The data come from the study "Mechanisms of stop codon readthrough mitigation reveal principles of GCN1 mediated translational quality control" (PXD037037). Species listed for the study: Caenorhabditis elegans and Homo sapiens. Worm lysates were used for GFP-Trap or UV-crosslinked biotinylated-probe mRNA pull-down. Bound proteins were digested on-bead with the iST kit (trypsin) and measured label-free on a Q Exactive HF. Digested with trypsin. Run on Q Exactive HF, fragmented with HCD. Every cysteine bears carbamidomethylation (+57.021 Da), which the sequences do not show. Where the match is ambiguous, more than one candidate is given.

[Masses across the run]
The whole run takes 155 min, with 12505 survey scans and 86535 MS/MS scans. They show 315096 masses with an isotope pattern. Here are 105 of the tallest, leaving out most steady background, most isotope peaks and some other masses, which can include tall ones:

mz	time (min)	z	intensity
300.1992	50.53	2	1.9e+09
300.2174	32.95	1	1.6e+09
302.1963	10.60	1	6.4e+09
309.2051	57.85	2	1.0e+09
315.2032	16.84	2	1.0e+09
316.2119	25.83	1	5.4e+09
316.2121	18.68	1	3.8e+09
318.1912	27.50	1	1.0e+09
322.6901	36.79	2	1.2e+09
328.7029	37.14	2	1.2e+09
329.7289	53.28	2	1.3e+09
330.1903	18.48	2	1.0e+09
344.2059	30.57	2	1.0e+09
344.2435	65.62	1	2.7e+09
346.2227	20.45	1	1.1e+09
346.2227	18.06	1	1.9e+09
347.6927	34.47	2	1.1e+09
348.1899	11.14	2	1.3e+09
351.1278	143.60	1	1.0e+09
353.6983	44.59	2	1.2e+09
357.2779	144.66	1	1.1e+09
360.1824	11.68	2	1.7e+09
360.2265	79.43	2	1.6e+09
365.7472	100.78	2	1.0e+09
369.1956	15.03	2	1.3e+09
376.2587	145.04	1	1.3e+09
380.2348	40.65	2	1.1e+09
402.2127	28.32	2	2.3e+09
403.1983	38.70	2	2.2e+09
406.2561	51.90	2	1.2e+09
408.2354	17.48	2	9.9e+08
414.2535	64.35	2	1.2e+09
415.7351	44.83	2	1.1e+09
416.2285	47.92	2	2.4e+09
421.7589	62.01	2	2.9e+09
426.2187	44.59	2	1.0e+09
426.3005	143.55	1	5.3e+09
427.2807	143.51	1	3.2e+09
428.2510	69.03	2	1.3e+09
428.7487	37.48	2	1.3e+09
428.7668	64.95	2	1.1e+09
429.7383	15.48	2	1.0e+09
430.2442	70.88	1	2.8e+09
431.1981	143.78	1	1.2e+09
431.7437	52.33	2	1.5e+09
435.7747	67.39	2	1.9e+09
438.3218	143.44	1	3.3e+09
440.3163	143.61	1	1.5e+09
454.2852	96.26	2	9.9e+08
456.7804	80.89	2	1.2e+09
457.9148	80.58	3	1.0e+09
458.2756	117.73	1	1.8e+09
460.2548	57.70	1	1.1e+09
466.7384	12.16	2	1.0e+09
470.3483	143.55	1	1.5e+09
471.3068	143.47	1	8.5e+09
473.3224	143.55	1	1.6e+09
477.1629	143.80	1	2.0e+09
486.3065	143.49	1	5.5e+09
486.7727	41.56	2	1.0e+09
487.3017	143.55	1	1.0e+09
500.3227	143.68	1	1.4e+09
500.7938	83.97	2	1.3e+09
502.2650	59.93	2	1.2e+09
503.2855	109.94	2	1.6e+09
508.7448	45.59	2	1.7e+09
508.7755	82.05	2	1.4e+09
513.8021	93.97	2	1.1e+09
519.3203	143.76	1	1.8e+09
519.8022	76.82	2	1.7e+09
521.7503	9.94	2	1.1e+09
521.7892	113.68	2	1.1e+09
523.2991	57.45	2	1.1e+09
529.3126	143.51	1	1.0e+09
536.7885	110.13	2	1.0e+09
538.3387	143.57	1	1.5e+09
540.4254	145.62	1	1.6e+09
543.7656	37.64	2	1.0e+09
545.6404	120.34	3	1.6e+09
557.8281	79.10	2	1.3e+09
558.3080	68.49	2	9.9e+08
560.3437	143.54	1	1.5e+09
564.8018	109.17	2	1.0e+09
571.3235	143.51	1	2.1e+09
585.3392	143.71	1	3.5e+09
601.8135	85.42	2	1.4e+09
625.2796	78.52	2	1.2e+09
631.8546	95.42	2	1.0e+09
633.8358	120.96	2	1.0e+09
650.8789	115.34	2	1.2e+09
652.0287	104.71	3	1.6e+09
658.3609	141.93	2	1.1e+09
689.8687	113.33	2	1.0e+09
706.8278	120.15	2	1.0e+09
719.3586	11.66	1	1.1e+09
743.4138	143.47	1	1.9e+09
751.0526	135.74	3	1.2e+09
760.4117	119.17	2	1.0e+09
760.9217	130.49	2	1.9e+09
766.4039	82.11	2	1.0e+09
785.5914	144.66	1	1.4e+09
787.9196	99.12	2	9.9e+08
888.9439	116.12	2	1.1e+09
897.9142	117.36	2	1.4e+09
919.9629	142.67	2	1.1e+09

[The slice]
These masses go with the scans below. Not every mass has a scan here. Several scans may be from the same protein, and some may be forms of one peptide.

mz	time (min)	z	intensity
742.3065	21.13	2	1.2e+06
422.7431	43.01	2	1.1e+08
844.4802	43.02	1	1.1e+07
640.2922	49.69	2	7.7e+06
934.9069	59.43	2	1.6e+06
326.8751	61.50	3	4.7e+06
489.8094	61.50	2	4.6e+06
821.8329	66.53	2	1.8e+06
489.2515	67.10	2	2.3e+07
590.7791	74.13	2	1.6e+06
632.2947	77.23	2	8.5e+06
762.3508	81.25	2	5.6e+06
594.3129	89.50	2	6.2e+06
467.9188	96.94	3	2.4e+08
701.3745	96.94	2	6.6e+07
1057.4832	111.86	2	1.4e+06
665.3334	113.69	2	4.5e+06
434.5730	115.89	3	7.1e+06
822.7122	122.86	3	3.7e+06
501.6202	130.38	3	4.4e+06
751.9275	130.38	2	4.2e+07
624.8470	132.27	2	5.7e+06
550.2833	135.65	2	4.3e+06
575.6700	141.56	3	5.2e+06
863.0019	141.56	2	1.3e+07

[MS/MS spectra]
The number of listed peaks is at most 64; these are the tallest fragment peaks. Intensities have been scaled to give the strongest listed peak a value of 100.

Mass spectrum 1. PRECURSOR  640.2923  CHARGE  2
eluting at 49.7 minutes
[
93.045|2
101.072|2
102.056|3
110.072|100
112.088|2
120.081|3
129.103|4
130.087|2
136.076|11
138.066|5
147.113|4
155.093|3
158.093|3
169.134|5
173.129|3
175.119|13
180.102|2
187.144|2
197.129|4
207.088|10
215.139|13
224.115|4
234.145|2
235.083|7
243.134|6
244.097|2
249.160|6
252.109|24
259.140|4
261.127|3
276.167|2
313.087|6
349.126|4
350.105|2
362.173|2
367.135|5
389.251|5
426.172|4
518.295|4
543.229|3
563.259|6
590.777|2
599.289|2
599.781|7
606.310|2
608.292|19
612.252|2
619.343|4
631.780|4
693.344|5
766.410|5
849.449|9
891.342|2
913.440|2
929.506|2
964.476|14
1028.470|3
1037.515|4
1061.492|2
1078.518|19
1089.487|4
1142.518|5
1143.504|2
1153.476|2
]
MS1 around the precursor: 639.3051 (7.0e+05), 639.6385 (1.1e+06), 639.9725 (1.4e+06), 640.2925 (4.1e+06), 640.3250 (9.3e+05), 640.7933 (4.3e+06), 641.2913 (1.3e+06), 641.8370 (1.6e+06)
Annotated peaks: 110.072: Imm-H | 252.109: b2 | 608.292: precursor-CH4SO^2 | 1078.518: y9-CH4SO | 964.476: y8-CH4SO | 215.139: internal LT | 175.119: y1 | 849.449: y7-CH4SO | 235.083: b2-NH3 | 243.134: internal EL | 766.410: y6 | 389.251: y3 | 1142.518: y9 | 367.135: b3 | 224.115: a2 | 259.140: y2-NH3 | 619.343: y5 | 349.126: b3-H2O | 631.780: precursor-NH3^2 | 197.129: internal LT-H2O | 518.295: y4 | 1028.470: y8 | 120.081: Imm-F | 102.056: Imm-E | 158.093: y1-NH3 | 276.167: y2 | 891.342: b7 | 187.144: internal LT-CO | 913.440: y7 | 112.088: Imm-R-NH3
Candidates, best first:
1) HNDM[Oxidation]FTELTR 0.99
Protein: Adenosine kinase (adk-1, Q93934)

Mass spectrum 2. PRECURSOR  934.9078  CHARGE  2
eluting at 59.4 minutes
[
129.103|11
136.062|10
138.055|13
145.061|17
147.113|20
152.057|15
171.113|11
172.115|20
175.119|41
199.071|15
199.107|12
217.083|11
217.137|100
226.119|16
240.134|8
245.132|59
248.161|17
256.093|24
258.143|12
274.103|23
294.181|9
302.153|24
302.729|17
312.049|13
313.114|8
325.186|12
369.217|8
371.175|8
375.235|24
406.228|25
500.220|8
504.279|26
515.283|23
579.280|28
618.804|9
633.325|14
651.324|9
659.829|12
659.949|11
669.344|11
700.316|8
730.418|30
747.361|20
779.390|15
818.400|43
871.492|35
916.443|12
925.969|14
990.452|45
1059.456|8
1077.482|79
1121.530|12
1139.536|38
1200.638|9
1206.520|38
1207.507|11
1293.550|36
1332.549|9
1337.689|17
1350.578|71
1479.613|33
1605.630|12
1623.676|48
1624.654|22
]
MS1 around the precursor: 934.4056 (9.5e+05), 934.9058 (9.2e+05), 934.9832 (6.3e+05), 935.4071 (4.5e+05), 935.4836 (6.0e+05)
Annotated peaks: 217.137: a2 | 1077.482: y10 | 1350.578: y13 | 245.132: b2 | 1623.676: y16 | 990.452: y9 | 818.400: y7 | 175.119: y1 | 1206.520: y11 | 1293.550: y12 | 1479.613: y14 | 504.279: y4 | 302.153: b3 | 256.093: internal GSE-H2O | 375.235: y3 | 274.103: internal GSE | 747.361: y6 | 145.061: internal GS | 199.071: internal SE-H2O | 633.325: y5 | 258.143: internal LGS | 171.113: internal LG | 217.083: internal SE | 500.220: b5-H2O | 371.175: b4-H2O | 240.134: internal LGS-H2O
Candidates, best first:
1) MLGSEGSESGDANEESLR as its M+1 isotope 0.99
Protein: Laminin subunit alpha lam-3 (lam-3, G5ECE3)

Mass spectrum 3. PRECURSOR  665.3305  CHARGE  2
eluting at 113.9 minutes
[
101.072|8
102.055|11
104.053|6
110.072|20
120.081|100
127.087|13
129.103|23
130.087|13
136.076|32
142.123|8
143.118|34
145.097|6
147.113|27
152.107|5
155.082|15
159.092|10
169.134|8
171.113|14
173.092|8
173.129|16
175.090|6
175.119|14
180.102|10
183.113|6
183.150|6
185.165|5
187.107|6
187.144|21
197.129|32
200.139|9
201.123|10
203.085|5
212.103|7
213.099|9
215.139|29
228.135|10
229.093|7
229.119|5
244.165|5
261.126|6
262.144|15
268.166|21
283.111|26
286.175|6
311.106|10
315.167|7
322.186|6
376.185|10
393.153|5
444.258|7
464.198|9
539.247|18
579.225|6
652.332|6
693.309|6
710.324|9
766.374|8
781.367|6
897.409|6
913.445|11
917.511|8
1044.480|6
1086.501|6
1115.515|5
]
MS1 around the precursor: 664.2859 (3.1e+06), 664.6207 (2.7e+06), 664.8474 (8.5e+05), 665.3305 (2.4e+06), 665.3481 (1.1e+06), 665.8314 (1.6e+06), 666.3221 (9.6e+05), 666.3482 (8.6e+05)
Annotated peaks: 120.081: Imm-F | 197.129: b2-H2O | 136.076: Imm-Y | 215.139: b2 | 147.113: y1 | 129.103: y1-H2O | 187.144: a2 | 268.166: b3-H2O | 539.247: y4 | 262.144: y2 | 155.082: internal TA-H2O | 130.087: y1-NH3 | 913.445: y7 | 376.185: y3 | 228.135: internal NI | 200.139: internal NI-CO | 464.198: internal AMFN | 766.374: y6 | 173.092: internal TA | 104.053: Imm-M | 1044.480: y8 | 652.332: y5 | 145.097: internal TA-CO | 286.175: b3 | 175.090: internal AM-CO | 203.085: internal AM | 1115.515: y9
Candidates, best first:
1) LTAMFNIYNDK 0.99
Protein: Transcription initiation factor TFIID subunit 5 (CELE_K09E9.3, A0A5E4LZ74)

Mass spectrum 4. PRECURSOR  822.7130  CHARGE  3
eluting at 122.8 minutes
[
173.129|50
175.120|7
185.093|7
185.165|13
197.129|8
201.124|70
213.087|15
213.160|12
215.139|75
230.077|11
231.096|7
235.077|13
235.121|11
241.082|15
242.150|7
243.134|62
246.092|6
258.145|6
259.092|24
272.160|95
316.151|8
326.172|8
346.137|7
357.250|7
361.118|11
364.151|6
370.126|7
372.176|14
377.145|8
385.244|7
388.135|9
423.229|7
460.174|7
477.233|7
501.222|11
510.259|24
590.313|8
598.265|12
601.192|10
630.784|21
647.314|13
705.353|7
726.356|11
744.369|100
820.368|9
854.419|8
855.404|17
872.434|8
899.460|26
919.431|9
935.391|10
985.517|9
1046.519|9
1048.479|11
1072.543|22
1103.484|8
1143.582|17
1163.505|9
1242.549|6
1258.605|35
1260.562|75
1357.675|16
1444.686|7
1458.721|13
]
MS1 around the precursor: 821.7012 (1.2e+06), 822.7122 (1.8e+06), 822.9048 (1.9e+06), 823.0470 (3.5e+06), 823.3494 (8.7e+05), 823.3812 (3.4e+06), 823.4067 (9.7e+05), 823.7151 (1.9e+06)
Annotated peaks: 744.369: y6 | 272.160: internal ASL | 215.139: a2 | 201.124: internal TV | 243.134: b2 | 173.129: internal TV-CO | 1258.605: y11 | 510.259: y4 | 259.092: internal EE | 1072.543: y9 | 1143.582: y10 | 855.404: y7-NH3 | 1357.675: y12 | 241.082: internal EE-H2O | 372.176: b3 | 1458.721: y13 | 647.314: y5 | 598.265: internal PHSFE | 361.118: internal MND | 235.121: internal PH | 501.222: b4 | 230.077: internal ND | 726.356: y6-H2O | 388.135: internal EEE | 985.517: y8 | 316.151: internal TVD | 1103.484: y19-H2O^2 | 854.419: y7-H2O | 377.145: internal NDF | 872.434: y7 | 242.150: internal LQ | 231.096: internal EE-CO | 370.126: internal EEE-H2O | 423.229: y3 | 246.092: internal MN | 364.151: internal DFT | 258.145: y2-H2O
Candidates, best first:
1) LEEEMNDFTVDASLQPHSFEK 0.99
Protein: Transcription initiation factor TFIID subunit 5 (CELE_K09E9.3, A0A5E4LZ74)

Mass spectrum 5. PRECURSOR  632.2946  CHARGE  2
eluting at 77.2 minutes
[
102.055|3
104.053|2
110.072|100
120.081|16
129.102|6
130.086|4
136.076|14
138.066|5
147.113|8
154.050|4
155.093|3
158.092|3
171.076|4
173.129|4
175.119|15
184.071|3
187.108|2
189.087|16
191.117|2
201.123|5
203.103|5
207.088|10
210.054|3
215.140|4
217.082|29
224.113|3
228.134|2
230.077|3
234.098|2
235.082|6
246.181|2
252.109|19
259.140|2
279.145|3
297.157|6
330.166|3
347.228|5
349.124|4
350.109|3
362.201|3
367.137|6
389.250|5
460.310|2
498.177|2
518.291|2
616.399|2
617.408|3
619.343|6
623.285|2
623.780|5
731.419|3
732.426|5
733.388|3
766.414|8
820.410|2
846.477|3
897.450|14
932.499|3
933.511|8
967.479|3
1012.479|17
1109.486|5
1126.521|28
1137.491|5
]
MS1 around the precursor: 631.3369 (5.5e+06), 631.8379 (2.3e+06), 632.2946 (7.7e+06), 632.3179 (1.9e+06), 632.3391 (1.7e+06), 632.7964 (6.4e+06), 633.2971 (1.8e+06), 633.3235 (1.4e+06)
Against scan 1, the neutral mass is about 16.00 Da lighter. Shared peaks include that scan's b2, b3, y1, y3, y4, y5 and y6. Shifted by that mass: that scan's y7 to 897.450, y8 to 1012.479, y9 to 1126.521.
Annotated peaks: 110.072: Imm-H | 1126.521: y9 | 252.109: b2 | 1012.479: y8 | 120.081: Imm-F | 175.119: y1 | 897.450: y7 | 766.414: y6 | 235.082: b2-NH3 | 367.137: b3 | 619.343: y5 | 623.780: precursor-NH3^2 | 389.250: y3 | 1109.486: y9-NH3 | 215.140: internal LT | 349.124: b3-H2O | 224.113: a2 | 350.109: b3-NH3 | 102.055: Imm-E | 158.092: y1-NH3 | 230.077: internal ND | 259.140: y2-NH3 | 623.285: precursor-H2O^2 | 234.098: b2-H2O | 104.053: Imm-M | 518.291: y4 | 498.177: b4
Candidates, best first:
1) HNDMFTELTR 0.99
Protein: Adenosine kinase (adk-1, Q93934)

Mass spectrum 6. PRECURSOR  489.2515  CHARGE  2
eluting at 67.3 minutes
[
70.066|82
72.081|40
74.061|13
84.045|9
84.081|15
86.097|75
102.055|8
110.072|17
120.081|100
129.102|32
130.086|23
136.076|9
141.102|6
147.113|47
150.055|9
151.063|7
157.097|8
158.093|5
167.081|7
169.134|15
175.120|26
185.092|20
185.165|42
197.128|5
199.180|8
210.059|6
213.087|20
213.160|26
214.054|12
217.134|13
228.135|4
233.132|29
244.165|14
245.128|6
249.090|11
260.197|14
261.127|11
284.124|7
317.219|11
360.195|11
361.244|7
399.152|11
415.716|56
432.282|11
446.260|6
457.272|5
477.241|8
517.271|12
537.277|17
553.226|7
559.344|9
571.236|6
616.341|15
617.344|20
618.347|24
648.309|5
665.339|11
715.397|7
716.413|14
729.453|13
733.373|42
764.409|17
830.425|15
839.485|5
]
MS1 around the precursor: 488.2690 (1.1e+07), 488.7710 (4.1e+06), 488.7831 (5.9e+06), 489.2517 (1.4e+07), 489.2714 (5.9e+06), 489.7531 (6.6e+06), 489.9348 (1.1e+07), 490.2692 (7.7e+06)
Annotated peaks: 120.081: Imm-F | 70.066: Imm-P | 86.097: Imm-L/I | 415.716: y8^2 | 147.113: y1 | 733.373: y7 | 129.102: y1-H2O | 618.347: y6 | 130.086: y1-NH3 | 213.087: internal PD | 185.092: internal PD-CO | 84.081: Imm-K-NH3 | 830.425: y8 | 260.197: y2 | 217.134: a2 | 74.061: Imm-T | 399.152: internal PDAD | 432.282: y4 | 361.244: y3 | 284.124: internal PDA | 571.236: internal PDADAT | 245.128: b2
Candidates, best first:
1) FPDADATLK 0.99
Protein: Vacuolar H ATPase (vha-20, Q9XTY9)

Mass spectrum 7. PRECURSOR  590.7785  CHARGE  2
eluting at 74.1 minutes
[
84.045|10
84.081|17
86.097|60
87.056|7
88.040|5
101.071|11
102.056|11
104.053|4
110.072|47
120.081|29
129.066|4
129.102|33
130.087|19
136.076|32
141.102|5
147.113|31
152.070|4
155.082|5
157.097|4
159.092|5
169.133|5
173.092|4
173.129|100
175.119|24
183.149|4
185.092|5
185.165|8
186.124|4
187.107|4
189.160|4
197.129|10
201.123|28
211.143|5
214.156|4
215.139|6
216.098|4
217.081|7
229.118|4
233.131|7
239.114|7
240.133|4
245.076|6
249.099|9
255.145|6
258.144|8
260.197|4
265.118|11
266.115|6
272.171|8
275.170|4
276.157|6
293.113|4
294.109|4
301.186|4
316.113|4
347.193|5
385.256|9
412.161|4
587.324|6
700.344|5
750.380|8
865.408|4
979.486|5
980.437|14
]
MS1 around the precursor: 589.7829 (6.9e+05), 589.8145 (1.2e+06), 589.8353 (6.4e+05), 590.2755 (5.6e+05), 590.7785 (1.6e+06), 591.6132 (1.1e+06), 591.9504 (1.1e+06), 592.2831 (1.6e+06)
Annotated peaks: 173.129: a2 | 86.097: Imm-L/I | 136.076: Imm-Y | 201.123: b2 | 175.119: y1 | 980.437: y8 | 385.256: y3 | 272.171: y2 | 750.380: y6 | 255.145: y2-NH3 | 88.040: Imm-D | 211.143: internal IP | 183.149: internal IP-CO | 865.408: y7 | 229.118: internal ID
Candidates, best first:
1) SIDDYSDIPR 0.99
Protein: Uncharacterized protein B0361.3 (B0361.3, Q7JPQ6)

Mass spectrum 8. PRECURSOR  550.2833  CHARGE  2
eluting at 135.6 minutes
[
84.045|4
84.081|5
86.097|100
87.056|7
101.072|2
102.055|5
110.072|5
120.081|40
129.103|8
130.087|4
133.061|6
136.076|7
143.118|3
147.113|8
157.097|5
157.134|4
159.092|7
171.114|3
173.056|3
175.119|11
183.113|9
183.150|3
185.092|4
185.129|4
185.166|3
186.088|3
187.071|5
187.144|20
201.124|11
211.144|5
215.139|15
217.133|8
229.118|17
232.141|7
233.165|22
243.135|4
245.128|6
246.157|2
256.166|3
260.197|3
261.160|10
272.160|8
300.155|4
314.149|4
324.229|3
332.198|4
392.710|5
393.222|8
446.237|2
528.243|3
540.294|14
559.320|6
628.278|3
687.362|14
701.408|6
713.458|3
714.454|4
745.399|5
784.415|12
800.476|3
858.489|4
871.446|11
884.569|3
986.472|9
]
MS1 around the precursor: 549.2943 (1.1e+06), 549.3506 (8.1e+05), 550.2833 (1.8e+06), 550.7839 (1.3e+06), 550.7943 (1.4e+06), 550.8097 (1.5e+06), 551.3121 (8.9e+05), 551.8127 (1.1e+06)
Annotated peaks: 86.097: Imm-L/I | 120.081: Imm-F | 229.118: b2 | 540.294: y4 | 687.362: y5 | 784.415: y6 | 871.446: y7 | 201.124: a2 | 175.119: y1 | 986.472: y8 | 393.222: y3 | 217.133: internal PF-CO | 245.128: internal PF | 392.710: y6^2 | 157.097: internal SP-CO | 185.092: internal SP | 246.157: y2
Candidates, best first:
1) IDSPFFFAR 0.99
Protein: CRAL-TRIO domain-containing protein (CELE_T03F7.7, Q8I4G3)

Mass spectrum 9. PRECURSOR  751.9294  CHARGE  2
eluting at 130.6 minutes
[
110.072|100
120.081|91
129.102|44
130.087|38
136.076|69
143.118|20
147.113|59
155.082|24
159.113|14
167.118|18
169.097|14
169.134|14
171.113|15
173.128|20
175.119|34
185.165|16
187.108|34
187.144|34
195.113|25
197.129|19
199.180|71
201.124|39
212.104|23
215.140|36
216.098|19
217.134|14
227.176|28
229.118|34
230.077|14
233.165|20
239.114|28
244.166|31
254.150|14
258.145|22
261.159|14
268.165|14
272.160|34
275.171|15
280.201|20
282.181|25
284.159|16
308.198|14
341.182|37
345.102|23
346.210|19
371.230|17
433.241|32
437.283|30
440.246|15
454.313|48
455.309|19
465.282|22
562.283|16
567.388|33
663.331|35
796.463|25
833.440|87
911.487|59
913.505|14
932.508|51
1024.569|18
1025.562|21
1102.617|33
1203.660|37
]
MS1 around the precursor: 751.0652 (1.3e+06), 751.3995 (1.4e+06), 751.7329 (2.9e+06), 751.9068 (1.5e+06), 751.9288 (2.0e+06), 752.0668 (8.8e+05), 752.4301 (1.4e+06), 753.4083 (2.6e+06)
Annotated peaks: 833.440: y8 | 147.113: y1 | 932.508: y9 | 129.102: y1-H2O | 130.087: y1-NH3 | 1203.660: y12 | 663.331: y6 | 187.108: b2 | 272.160: internal ITG | 1102.617: y11 | 433.241: y4 | 282.181: b3-H2O | 258.145: y2-NH3 | 346.210: y3 | 371.230: internal TGLV | 562.283: y5 | 440.246: b5-H2O | 275.171: y2 | 159.113: a2 | 169.097: b2-H2O | 254.150: internal ITG-H2O
Candidates, best first:
1) VSITGLVGITESAQK 0.99
Protein: Vacuolar H ATPase (vha-20, Q9XTY9)

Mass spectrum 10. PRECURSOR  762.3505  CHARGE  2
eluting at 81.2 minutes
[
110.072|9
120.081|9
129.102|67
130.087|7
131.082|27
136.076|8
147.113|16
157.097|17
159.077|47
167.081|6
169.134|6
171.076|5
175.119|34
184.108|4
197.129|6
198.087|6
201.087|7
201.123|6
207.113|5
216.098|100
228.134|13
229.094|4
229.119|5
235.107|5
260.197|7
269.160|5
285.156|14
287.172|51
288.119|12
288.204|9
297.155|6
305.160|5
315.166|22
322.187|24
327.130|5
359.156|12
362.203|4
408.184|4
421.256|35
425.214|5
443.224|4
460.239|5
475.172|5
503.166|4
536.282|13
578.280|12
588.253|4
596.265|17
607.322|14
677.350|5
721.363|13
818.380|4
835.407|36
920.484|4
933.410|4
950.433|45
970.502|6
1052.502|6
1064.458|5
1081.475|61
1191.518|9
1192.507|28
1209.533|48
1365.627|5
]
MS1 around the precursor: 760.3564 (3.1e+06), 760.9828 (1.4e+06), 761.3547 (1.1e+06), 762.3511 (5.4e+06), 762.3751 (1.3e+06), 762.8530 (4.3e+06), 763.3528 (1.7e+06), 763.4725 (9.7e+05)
Annotated peaks: 216.098: b3 | 129.102: internal GV-CO | 1081.475: y9 | 287.172: a4 | 1209.533: y10 | 159.077: b2 | 950.433: y8 | 835.407: y7 | 421.256: y3 | 175.119: y1 | 1192.507: y10-NH3 | 131.082: a2 | 322.187: y2 | 315.166: b4 | 596.265: y10-H2O^2 | 157.097: internal GV | 285.156: internal GVQ | 607.322: y5 | 536.282: y4 | 228.134: internal VQ | 721.363: y6 | 120.081: Imm-F | 1191.518: y10-H2O | 297.155: b4-H2O | 198.087: b3-H2O | 1365.627: y12 | 425.214: b5-H2O | 305.160: y2-NH3 | 229.094: internal NN | 933.410: y8-NH3 | 443.224: b5 | 818.380: y7-NH3
Candidates, best first:
1) SAGVQMDNNADVFR 0.99
Protein: Vacuolar H ATPase (vha-20, Q9XTY9)

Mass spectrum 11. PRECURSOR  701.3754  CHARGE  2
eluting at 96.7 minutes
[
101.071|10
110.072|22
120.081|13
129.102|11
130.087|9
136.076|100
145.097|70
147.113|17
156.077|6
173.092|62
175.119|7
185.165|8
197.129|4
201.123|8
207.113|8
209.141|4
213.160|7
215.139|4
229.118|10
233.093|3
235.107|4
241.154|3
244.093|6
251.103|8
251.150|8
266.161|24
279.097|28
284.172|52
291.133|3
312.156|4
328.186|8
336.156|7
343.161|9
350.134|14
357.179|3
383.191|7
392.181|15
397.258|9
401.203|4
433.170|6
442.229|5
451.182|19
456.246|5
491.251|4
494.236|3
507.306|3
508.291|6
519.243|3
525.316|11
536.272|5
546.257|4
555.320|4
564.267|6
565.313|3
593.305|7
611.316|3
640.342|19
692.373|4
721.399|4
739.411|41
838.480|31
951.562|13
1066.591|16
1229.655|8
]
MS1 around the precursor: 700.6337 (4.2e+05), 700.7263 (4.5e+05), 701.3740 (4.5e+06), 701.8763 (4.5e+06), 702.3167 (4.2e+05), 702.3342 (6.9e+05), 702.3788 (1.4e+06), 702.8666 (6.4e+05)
Annotated peaks: 136.076: Imm-Y | 145.097: a2 | 173.092: b2 | 284.172: y2 | 739.411: y6 | 838.480: y7 | 279.097: internal YD | 266.161: y2-H2O | 110.072: Imm-H | 451.182: b4 | 640.342: y5 | 147.113: y1 | 1066.591: y9 | 392.181: internal YDL | 350.134: internal AYD | 951.562: y8 | 129.102: y1-H2O | 525.316: y4 | 101.071: Imm-Q | 229.118: internal DL | 397.258: y3 | 343.161: internal VDQ | 130.087: y1-NH3 | 1229.655: y10 | 185.165: internal LV-CO | 201.123: internal DL-CO | 251.103: internal YD-CO | 328.186: internal DLV | 207.113: internal AY-CO | 251.150: internal IH | 336.156: b3 | 213.160: internal LV | 508.291: y4-NH3 | 564.267: b5 | 244.093: internal DQ | 433.170: b4-H2O | 536.272: a5 | 442.229: internal VVDQ | 456.246: internal VDQI | 546.257: b5-H2O | 491.251: internal YDLV | 692.373: precursor-H2O^2 | 235.107: internal AY | 721.399: y6-H2O | 494.236: internal DQIH | 357.179: internal DQI | 507.306: y4-H2O
Candidates, best first:
1) TAYDLVVDQIHK 0.99
Protein: Peptidase M16 N-terminal domain-containing protein (ucr-2.2, Q22370)

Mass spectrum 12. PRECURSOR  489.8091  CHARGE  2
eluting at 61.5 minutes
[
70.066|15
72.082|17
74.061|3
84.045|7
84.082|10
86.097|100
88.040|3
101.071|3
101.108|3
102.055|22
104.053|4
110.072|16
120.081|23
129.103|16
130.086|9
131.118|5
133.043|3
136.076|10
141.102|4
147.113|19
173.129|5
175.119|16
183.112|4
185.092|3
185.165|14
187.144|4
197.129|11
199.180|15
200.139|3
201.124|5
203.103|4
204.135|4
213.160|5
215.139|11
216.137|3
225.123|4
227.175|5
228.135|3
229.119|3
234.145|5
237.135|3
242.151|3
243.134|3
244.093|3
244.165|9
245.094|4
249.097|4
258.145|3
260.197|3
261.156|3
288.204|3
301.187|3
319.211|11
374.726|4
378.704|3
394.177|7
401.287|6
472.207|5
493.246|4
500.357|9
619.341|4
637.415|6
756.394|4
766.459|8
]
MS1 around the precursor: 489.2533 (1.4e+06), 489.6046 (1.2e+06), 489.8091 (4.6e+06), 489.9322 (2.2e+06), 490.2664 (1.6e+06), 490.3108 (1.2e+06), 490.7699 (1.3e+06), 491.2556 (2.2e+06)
Annotated peaks: 86.097: Imm-L/I | 102.055: Imm-E | 72.082: Imm-V | 175.119: y1 | 110.072: Imm-H | 199.180: internal LL-CO | 185.165: a2 | 319.211: y5^2 | 500.357: y4 | 766.459: y6 | 84.045: Imm-E-H2O | 637.415: y5 | 401.287: y3 | 213.160: b2 | 227.175: internal LL | 201.124: internal VE-CO | 374.726: y6-H2O^2 | 288.204: y2 | 229.119: internal VE | 237.135: internal HV
Candidates, best first:
1) LVEHVLLR 0.99
Protein: Laminin subunit alpha lam-3 (lam-3, G5ECE3)

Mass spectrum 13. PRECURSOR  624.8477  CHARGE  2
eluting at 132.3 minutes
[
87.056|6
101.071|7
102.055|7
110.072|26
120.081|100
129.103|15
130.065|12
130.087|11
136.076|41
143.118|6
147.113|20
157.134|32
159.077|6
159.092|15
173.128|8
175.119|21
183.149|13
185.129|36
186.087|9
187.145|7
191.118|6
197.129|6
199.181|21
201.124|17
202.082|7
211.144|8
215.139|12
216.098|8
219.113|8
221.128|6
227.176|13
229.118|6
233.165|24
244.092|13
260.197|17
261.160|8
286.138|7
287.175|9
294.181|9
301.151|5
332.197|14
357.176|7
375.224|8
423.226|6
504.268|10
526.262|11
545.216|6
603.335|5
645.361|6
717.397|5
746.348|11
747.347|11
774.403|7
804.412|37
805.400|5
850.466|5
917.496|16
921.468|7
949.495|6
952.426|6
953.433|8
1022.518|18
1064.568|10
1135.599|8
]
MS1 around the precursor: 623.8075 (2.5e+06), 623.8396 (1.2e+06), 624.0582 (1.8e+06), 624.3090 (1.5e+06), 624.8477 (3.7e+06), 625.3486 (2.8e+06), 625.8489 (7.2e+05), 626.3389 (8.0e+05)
Annotated peaks: 120.081: Imm-F | 804.412: y7 | 185.129: b2 | 157.134: a2 | 147.113: y1 | 260.197: y2 | 917.496: y8 | 129.103: y1-H2O | 332.197: b3 | 130.087: y1-NH3 | 1064.568: y9 | 504.268: y4 | 375.224: y3 | 1135.599: y10 | 102.055: Imm-E | 87.056: Imm-N | 301.151: internal SNV | 603.335: y5
Candidates, best first:
1) LAFLSNVEDLK 0.99
Protein: CRAL-TRIO domain-containing protein (CELE_T03F7.7, Q8I4G3)

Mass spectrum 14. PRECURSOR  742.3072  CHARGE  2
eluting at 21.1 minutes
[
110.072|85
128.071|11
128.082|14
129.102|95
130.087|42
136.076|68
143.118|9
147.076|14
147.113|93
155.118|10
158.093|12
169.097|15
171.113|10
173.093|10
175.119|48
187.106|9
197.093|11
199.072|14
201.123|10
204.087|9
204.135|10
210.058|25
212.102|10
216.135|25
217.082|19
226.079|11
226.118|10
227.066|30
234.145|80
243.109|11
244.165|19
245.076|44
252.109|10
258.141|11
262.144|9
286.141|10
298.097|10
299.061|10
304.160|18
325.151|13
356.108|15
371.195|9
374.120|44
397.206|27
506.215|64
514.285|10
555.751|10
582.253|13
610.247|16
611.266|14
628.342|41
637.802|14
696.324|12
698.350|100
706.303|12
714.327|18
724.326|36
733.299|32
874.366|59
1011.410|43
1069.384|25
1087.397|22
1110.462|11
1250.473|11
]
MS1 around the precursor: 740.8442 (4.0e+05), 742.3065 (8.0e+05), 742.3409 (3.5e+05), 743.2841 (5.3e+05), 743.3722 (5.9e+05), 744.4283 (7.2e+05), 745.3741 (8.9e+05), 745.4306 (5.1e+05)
Annotated peaks: 129.102: y1-H2O | 147.113: y1 | 110.072: Imm-H | 234.145: y2 | 136.076: Imm-Y | 506.215: y8^2 | 874.366: y7 | 245.076: b2 | 374.120: b3 | 1011.410: y8 | 130.087: y1-NH3 | 733.299: precursor-H2O^2 | 227.066: b2-H2O | 397.206: y3 | 216.135: y2-H2O | 1069.384: b9-H2O | 1087.397: b9 | 217.082: a2 | 714.327: y6 | 610.247: b5 | 356.108: b3-H2O | 611.266: y10-H2O^2 | 582.253: a5 | 696.324: y6-H2O | 1250.473: b10 | 298.097: internal HC | 555.751: y9^2
Candidates, best first:
1) EDEVHCTSEYSK 0.99
Protein: Laminin subunit alpha lam-3 (lam-3, G5ECE3)

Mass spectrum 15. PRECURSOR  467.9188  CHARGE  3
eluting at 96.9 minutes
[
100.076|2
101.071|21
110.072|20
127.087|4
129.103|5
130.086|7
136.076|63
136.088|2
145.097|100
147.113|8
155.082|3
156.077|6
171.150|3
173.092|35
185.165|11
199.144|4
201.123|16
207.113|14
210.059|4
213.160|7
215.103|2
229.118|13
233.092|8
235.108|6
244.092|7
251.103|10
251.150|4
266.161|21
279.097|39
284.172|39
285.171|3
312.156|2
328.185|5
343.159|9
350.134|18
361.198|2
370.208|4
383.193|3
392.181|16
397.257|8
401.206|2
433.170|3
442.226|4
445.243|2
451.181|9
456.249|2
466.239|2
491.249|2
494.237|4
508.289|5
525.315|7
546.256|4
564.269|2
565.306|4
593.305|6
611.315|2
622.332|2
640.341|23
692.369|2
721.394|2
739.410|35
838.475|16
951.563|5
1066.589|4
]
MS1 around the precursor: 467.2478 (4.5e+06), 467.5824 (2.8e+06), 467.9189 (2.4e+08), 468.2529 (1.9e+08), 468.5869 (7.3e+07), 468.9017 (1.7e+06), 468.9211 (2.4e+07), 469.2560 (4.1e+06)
Same neutral mass as scan 11, at another charge and at about the same time. The peaks in common include scan 11's y2, y3, y4, y5, y6, y7, y8 and y9.
Annotated peaks: 145.097: a2 | 136.076: Imm-Y | 284.172: y2 | 279.097: internal YD | 173.092: b2 | 739.410: y6 | 640.341: y5 | 101.071: Imm-Q | 266.161: y2-H2O | 110.072: Imm-H | 350.134: internal AYD | 838.475: y7 | 392.181: internal YDL | 201.123: internal DL-CO | 207.113: internal AY-CO | 229.118: internal DL | 185.165: internal LV-CO | 251.103: internal YD-CO | 343.159: internal VDQ | 451.181: b4 | 147.113: y1 | 397.257: y3 | 130.086: y1-NH3 | 244.092: internal DQ | 525.315: y4 | 213.160: internal LV | 235.108: internal AY | 508.289: y4-NH3 | 951.563: y8 | 328.185: internal DLV | 129.103: y1-H2O | 370.208: y6^2 | 251.150: internal IH | 442.226: internal VVDQ | 1066.589: y9 | 494.237: internal DQIH | 199.144: internal VV | 546.256: b5-H2O | 433.170: b4-H2O | 171.150: internal VV-CO | 155.082: b2-H2O | 564.269: b5 | 215.103: internal VD | 456.249: internal VDQI | 491.249: internal YDLV | 622.332: y5-H2O | 721.394: y6-H2O
Candidates, best first:
1) TAYDLVVDQIHK 0.99
Protein: Peptidase M16 N-terminal domain-containing protein (ucr-2.2, Q22370)

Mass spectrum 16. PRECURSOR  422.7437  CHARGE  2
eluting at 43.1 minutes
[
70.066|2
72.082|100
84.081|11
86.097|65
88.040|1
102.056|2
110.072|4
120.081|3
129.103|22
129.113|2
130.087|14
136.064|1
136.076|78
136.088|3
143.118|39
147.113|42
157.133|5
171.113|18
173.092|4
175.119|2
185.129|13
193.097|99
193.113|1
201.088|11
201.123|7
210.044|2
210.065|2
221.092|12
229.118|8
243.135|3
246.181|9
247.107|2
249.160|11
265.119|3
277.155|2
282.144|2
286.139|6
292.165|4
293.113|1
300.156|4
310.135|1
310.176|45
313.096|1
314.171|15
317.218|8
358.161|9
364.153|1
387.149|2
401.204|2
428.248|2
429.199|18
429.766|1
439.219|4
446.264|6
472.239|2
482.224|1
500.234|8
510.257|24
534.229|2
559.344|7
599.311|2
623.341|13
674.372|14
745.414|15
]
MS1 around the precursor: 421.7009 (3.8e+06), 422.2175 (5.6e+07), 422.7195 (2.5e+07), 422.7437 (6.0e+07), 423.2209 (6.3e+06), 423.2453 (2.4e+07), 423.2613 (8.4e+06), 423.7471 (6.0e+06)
Annotated peaks: 72.082: Imm-V | 86.097: Imm-L/I | 147.113: y1 | 143.118: a2 | 510.257: b5-H2O | 129.103: y1-H2O | 171.113: b2 | 429.199: internal ADIE | 745.414: y7 | 314.171: internal IEA | 130.087: y1-NH3 | 674.372: y6 | 201.088: internal EA | 84.081: Imm-K-NH3 | 358.161: internal DIE | 246.181: y2 | 317.218: y3 | 229.118: internal DI | 201.123: internal DI-CO | 559.344: y5 | 446.264: y4 | 286.139: b3 | 300.156: internal ADI | 173.092: internal EA-CO | 243.135: internal IE | 428.248: y4-H2O | 102.056: Imm-E | 599.311: b6 | 88.040: Imm-D
Candidates, best first:
1) VADIEAVK 0.99
Protein: Peptidase M16 N-terminal domain-containing protein (ucr-2.2, Q22370)

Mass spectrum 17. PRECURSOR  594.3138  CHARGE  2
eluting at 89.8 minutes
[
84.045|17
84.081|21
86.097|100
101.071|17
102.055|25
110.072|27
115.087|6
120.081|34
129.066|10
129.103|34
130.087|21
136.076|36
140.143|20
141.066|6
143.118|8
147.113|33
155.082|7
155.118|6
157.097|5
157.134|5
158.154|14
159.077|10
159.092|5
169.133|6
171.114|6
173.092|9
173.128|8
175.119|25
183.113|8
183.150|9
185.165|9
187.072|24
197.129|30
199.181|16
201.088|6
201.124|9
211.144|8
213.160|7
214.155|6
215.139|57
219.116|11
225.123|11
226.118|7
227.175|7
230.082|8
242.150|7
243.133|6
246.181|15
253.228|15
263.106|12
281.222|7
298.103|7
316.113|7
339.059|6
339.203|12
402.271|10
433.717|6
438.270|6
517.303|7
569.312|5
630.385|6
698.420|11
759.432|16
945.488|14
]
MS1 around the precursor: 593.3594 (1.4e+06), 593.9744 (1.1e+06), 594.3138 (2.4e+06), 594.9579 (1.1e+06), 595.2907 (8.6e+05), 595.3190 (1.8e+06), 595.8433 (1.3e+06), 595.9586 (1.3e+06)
Annotated peaks: 86.097: Imm-L/I | 215.139: a2 | 129.103: y1-H2O | 147.113: y1 | 102.055: a1 | 84.081: Imm-K-NH3 | 130.087: y1-NH3 | 84.045: Imm-E-H2O | 759.432: y7 | 246.181: y2 | 945.488: y9 | 225.123: b2-H2O | 402.271: y4 | 316.113: internal GEE | 517.303: y5 | 298.103: internal GEE-H2O | 243.133: b2 | 630.385: y6
Candidates, best first:
1) EIGEELDGVVK 0.99
Protein: Transcription initiation factor TFIID subunit 5 (CELE_K09E9.3, A0A5E4LZ74)

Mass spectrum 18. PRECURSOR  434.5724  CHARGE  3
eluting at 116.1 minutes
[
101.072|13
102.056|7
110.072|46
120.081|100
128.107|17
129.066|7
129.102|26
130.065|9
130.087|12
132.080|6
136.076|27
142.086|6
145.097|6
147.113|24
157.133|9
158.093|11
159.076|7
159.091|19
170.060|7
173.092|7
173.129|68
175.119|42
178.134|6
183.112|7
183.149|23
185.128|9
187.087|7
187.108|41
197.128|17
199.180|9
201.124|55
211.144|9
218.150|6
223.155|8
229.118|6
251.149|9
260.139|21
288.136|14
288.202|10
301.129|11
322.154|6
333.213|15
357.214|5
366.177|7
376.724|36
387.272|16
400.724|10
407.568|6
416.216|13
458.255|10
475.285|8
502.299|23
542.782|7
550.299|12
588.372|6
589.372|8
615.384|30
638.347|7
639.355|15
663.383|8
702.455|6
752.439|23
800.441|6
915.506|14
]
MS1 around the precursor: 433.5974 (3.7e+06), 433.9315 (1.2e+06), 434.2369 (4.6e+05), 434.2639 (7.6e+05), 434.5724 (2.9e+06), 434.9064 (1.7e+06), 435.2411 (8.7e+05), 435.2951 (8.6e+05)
Annotated peaks: 173.129: a2 | 201.124: b2 | 110.072: Imm-H | 175.119: y1 | 376.724: y6^2 | 615.384: y5 | 136.076: Imm-Y | 752.439: y6 | 502.299: y4 | 260.139: internal TW-CO | 159.091: Imm-W | 387.272: y3 | 915.506: y7 | 288.136: internal TW | 301.129: internal YH | 158.093: y1-NH3 | 458.255: y7^2 | 288.202: y2 | 251.149: internal HI | 223.155: internal HI-CO | 542.782: y8-NH3^2 | 366.177: internal HID | 183.112: b2-H2O | 229.118: internal ID
Candidates, best first:
1) VTWYHIDVLR 0.99
Protein: Laminin subunit alpha lam-3 (lam-3, G5ECE3)

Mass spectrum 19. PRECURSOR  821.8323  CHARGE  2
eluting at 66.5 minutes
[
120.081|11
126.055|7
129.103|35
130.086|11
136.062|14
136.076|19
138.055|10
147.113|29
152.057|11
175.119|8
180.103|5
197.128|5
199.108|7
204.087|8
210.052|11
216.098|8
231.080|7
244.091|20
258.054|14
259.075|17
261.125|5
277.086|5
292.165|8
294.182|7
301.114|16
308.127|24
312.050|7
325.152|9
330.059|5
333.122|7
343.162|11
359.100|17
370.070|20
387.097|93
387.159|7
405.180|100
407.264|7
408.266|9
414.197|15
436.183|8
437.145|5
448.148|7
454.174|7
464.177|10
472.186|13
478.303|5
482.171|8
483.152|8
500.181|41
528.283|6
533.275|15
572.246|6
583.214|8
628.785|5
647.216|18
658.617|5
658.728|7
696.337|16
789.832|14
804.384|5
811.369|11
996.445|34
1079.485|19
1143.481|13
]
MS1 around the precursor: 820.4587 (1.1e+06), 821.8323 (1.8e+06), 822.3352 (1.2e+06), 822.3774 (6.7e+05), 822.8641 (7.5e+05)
Annotated peaks: no assignments
Candidates, best first: none found

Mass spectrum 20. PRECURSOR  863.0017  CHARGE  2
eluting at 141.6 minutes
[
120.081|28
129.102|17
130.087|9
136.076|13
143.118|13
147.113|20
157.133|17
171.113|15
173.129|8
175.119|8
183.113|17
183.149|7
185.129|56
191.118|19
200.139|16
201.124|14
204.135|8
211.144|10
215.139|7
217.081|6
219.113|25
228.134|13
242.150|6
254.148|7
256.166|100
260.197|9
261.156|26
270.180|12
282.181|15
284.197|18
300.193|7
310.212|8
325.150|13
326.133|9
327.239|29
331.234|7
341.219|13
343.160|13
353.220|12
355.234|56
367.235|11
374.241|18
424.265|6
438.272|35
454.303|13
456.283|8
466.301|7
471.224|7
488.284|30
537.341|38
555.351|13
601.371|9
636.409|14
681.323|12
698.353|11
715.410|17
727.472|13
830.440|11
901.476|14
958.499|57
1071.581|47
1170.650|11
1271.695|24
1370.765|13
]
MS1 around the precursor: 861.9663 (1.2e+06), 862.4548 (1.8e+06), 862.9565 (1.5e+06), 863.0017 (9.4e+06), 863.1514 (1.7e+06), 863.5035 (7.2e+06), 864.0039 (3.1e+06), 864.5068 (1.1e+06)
Annotated peaks: 256.166: b3 | 958.499: y10 | 355.234: b4 | 185.129: b2 | 1071.581: y11 | 537.341: b6-H2O | 488.284: y5 | 327.239: a4 | 261.156: y3 | 1271.695: y13 | 147.113: y1 | 284.197: internal LAV | 374.241: y4 | 157.133: a2 | 715.410: y7 | 183.113: internal VT-H2O | 129.102: y1-H2O | 200.139: internal NL-CO | 282.181: internal VVT-H2O | 171.113: internal AV | 901.476: y9 | 201.124: internal VT | 636.409: b7-H2O | 341.219: internal LNL | 228.134: internal NL | 343.160: internal DNL | 454.303: b5 | 1370.765: y14 | 143.118: internal AV-CO | 555.351: b6 | 270.180: internal AVV | 1170.650: y12 | 830.440: y8 | 601.371: y6 | 130.087: y1-NH3 | 173.129: internal VT-CO | 204.135: y2 | 300.193: internal VVT | 242.150: internal IGA
Candidates, best first:
1) ALAVVTVIGADNLNLGGK 0.99
Protein: Vacuolar H ATPase (vha-20, Q9XTY9)

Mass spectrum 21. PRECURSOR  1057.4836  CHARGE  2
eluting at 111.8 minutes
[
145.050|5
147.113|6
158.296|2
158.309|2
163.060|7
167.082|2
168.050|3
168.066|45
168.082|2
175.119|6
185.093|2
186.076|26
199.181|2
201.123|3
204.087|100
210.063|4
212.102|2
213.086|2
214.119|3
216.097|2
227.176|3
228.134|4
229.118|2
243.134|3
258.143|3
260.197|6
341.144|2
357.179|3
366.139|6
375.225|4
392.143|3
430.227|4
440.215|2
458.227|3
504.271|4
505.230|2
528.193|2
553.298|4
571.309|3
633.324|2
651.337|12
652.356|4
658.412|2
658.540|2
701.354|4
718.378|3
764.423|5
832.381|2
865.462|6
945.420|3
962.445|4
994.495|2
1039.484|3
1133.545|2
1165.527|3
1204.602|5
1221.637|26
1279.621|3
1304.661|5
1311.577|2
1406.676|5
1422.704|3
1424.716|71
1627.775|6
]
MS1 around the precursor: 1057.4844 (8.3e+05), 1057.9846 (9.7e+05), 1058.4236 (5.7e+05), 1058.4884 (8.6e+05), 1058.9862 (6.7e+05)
Annotated peaks: 204.087: HexNAc | 1424.716: Y1 | 168.066: HexNAc-2H2O | 1221.637: Y0 | 186.076: HexNAc-H2O | 651.337: y5 | 865.462: y7 | 260.197: y2 | 366.139: HexHexNAc | 147.113: y1 | 764.423: y6 | 228.134: b2 | 553.298: b5-H2O | 375.225: y3 | 962.445: b8 | 701.354: b6-NH3 | 504.271: y4 | 571.309: b5 | 458.227: b4 | 201.123: internal DL-CO | 945.420: b8-NH3 | 392.143: internal FED | 718.378: b6 | 357.179: b3 | 440.215: b4-H2O | 229.118: internal DL | 505.230: internal IFED | 528.193: Hex2HexNAc | 633.324: y5-H2O
Candidates, best first:
1) LN[Glycan:HexNAc2Hex3]ETIFEDLK 0.90
Protein: Laminin subunit alpha lam-3 (lam-3, G5ECE3)

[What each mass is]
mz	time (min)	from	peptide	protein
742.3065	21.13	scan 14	EDEVHCTSEYSK	lam-3
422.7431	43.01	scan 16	VADIEAVK	ucr-2.2
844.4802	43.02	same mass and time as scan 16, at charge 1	VADIEAVK	ucr-2.2
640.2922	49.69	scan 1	HNDM[Oxidation]FTELTR	adk-1
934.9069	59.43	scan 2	MLGSEGSESGDANEESLR as its M+1 isotope	lam-3
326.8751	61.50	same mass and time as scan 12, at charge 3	LVEHVLLR	lam-3
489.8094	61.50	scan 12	LVEHVLLR	lam-3
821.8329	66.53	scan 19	unknown	-
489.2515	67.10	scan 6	FPDADATLK	vha-20
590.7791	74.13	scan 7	SIDDYSDIPR	B0361.3
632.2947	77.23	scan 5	HNDMFTELTR	adk-1
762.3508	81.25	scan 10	SAGVQMDNNADVFR	vha-20
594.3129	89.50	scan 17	EIGEELDGVVK	Transcription initiation factor TFIID subunit 5 (A0A5E4LZ74)
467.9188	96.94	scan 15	TAYDLVVDQIHK	ucr-2.2
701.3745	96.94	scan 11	TAYDLVVDQIHK	ucr-2.2
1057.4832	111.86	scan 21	LN[Glycan:HexNAc2Hex3]ETIFEDLK	lam-3
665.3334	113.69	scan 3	LTAMFNIYNDK	Transcription initiation factor TFIID subunit 5 (A0A5E4LZ74)
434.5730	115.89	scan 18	VTWYHIDVLR	lam-3
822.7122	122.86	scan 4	LEEEMNDFTVDASLQPHSFEK	Transcription initiation factor TFIID subunit 5 (A0A5E4LZ74)
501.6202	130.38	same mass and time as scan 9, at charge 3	VSITGLVGITESAQK	vha-20
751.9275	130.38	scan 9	VSITGLVGITESAQK	vha-20
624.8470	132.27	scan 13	LAFLSNVEDLK	CRAL-TRIO domain-containing protein (Q8I4G3)
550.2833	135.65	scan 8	IDSPFFFAR	CRAL-TRIO domain-containing protein (Q8I4G3)
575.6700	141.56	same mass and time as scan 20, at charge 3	ALAVVTVIGADNLNLGGK	vha-20
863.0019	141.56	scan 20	ALAVVTVIGADNLNLGGK	vha-20

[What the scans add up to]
- Scans 2, 12, 14, 18 and 21: 5 peptides of Laminin subunit alpha lam-3 (lam-3, G5ECE3). These scans cover residues 78-85, 204-215, 1874-1883, 2066-2083 and 2354-2363 of its 3102 residues.
- Scans 3, 4 and 17: 3 peptides of Transcription initiation factor TFIID subunit 5 (CELE_K09E9.3, A0A5E4LZ74). These scans cover residues 225-245 and 296-317 of its 450 residues.
- Scans 6, 9, 10 and 20: 4 peptides of Vacuolar H ATPase (vha-20, Q9XTY9). These scans cover residues 30-38, 72-89 and 167-195 of its 324 residues.
- Scans 8 and 13: 2 peptides of CRAL-TRIO domain-containing protein (CELE_T03F7.7, Q8I4G3). These scans cover residues 33-41 and 228-238 of its 394 residues.
- Scans 11, 15 and 16: 2 peptides of Peptidase M16 N-terminal domain-containing protein (ucr-2.2, Q22370). These scans cover residues 150-161 and 343-350 of its 422 residues.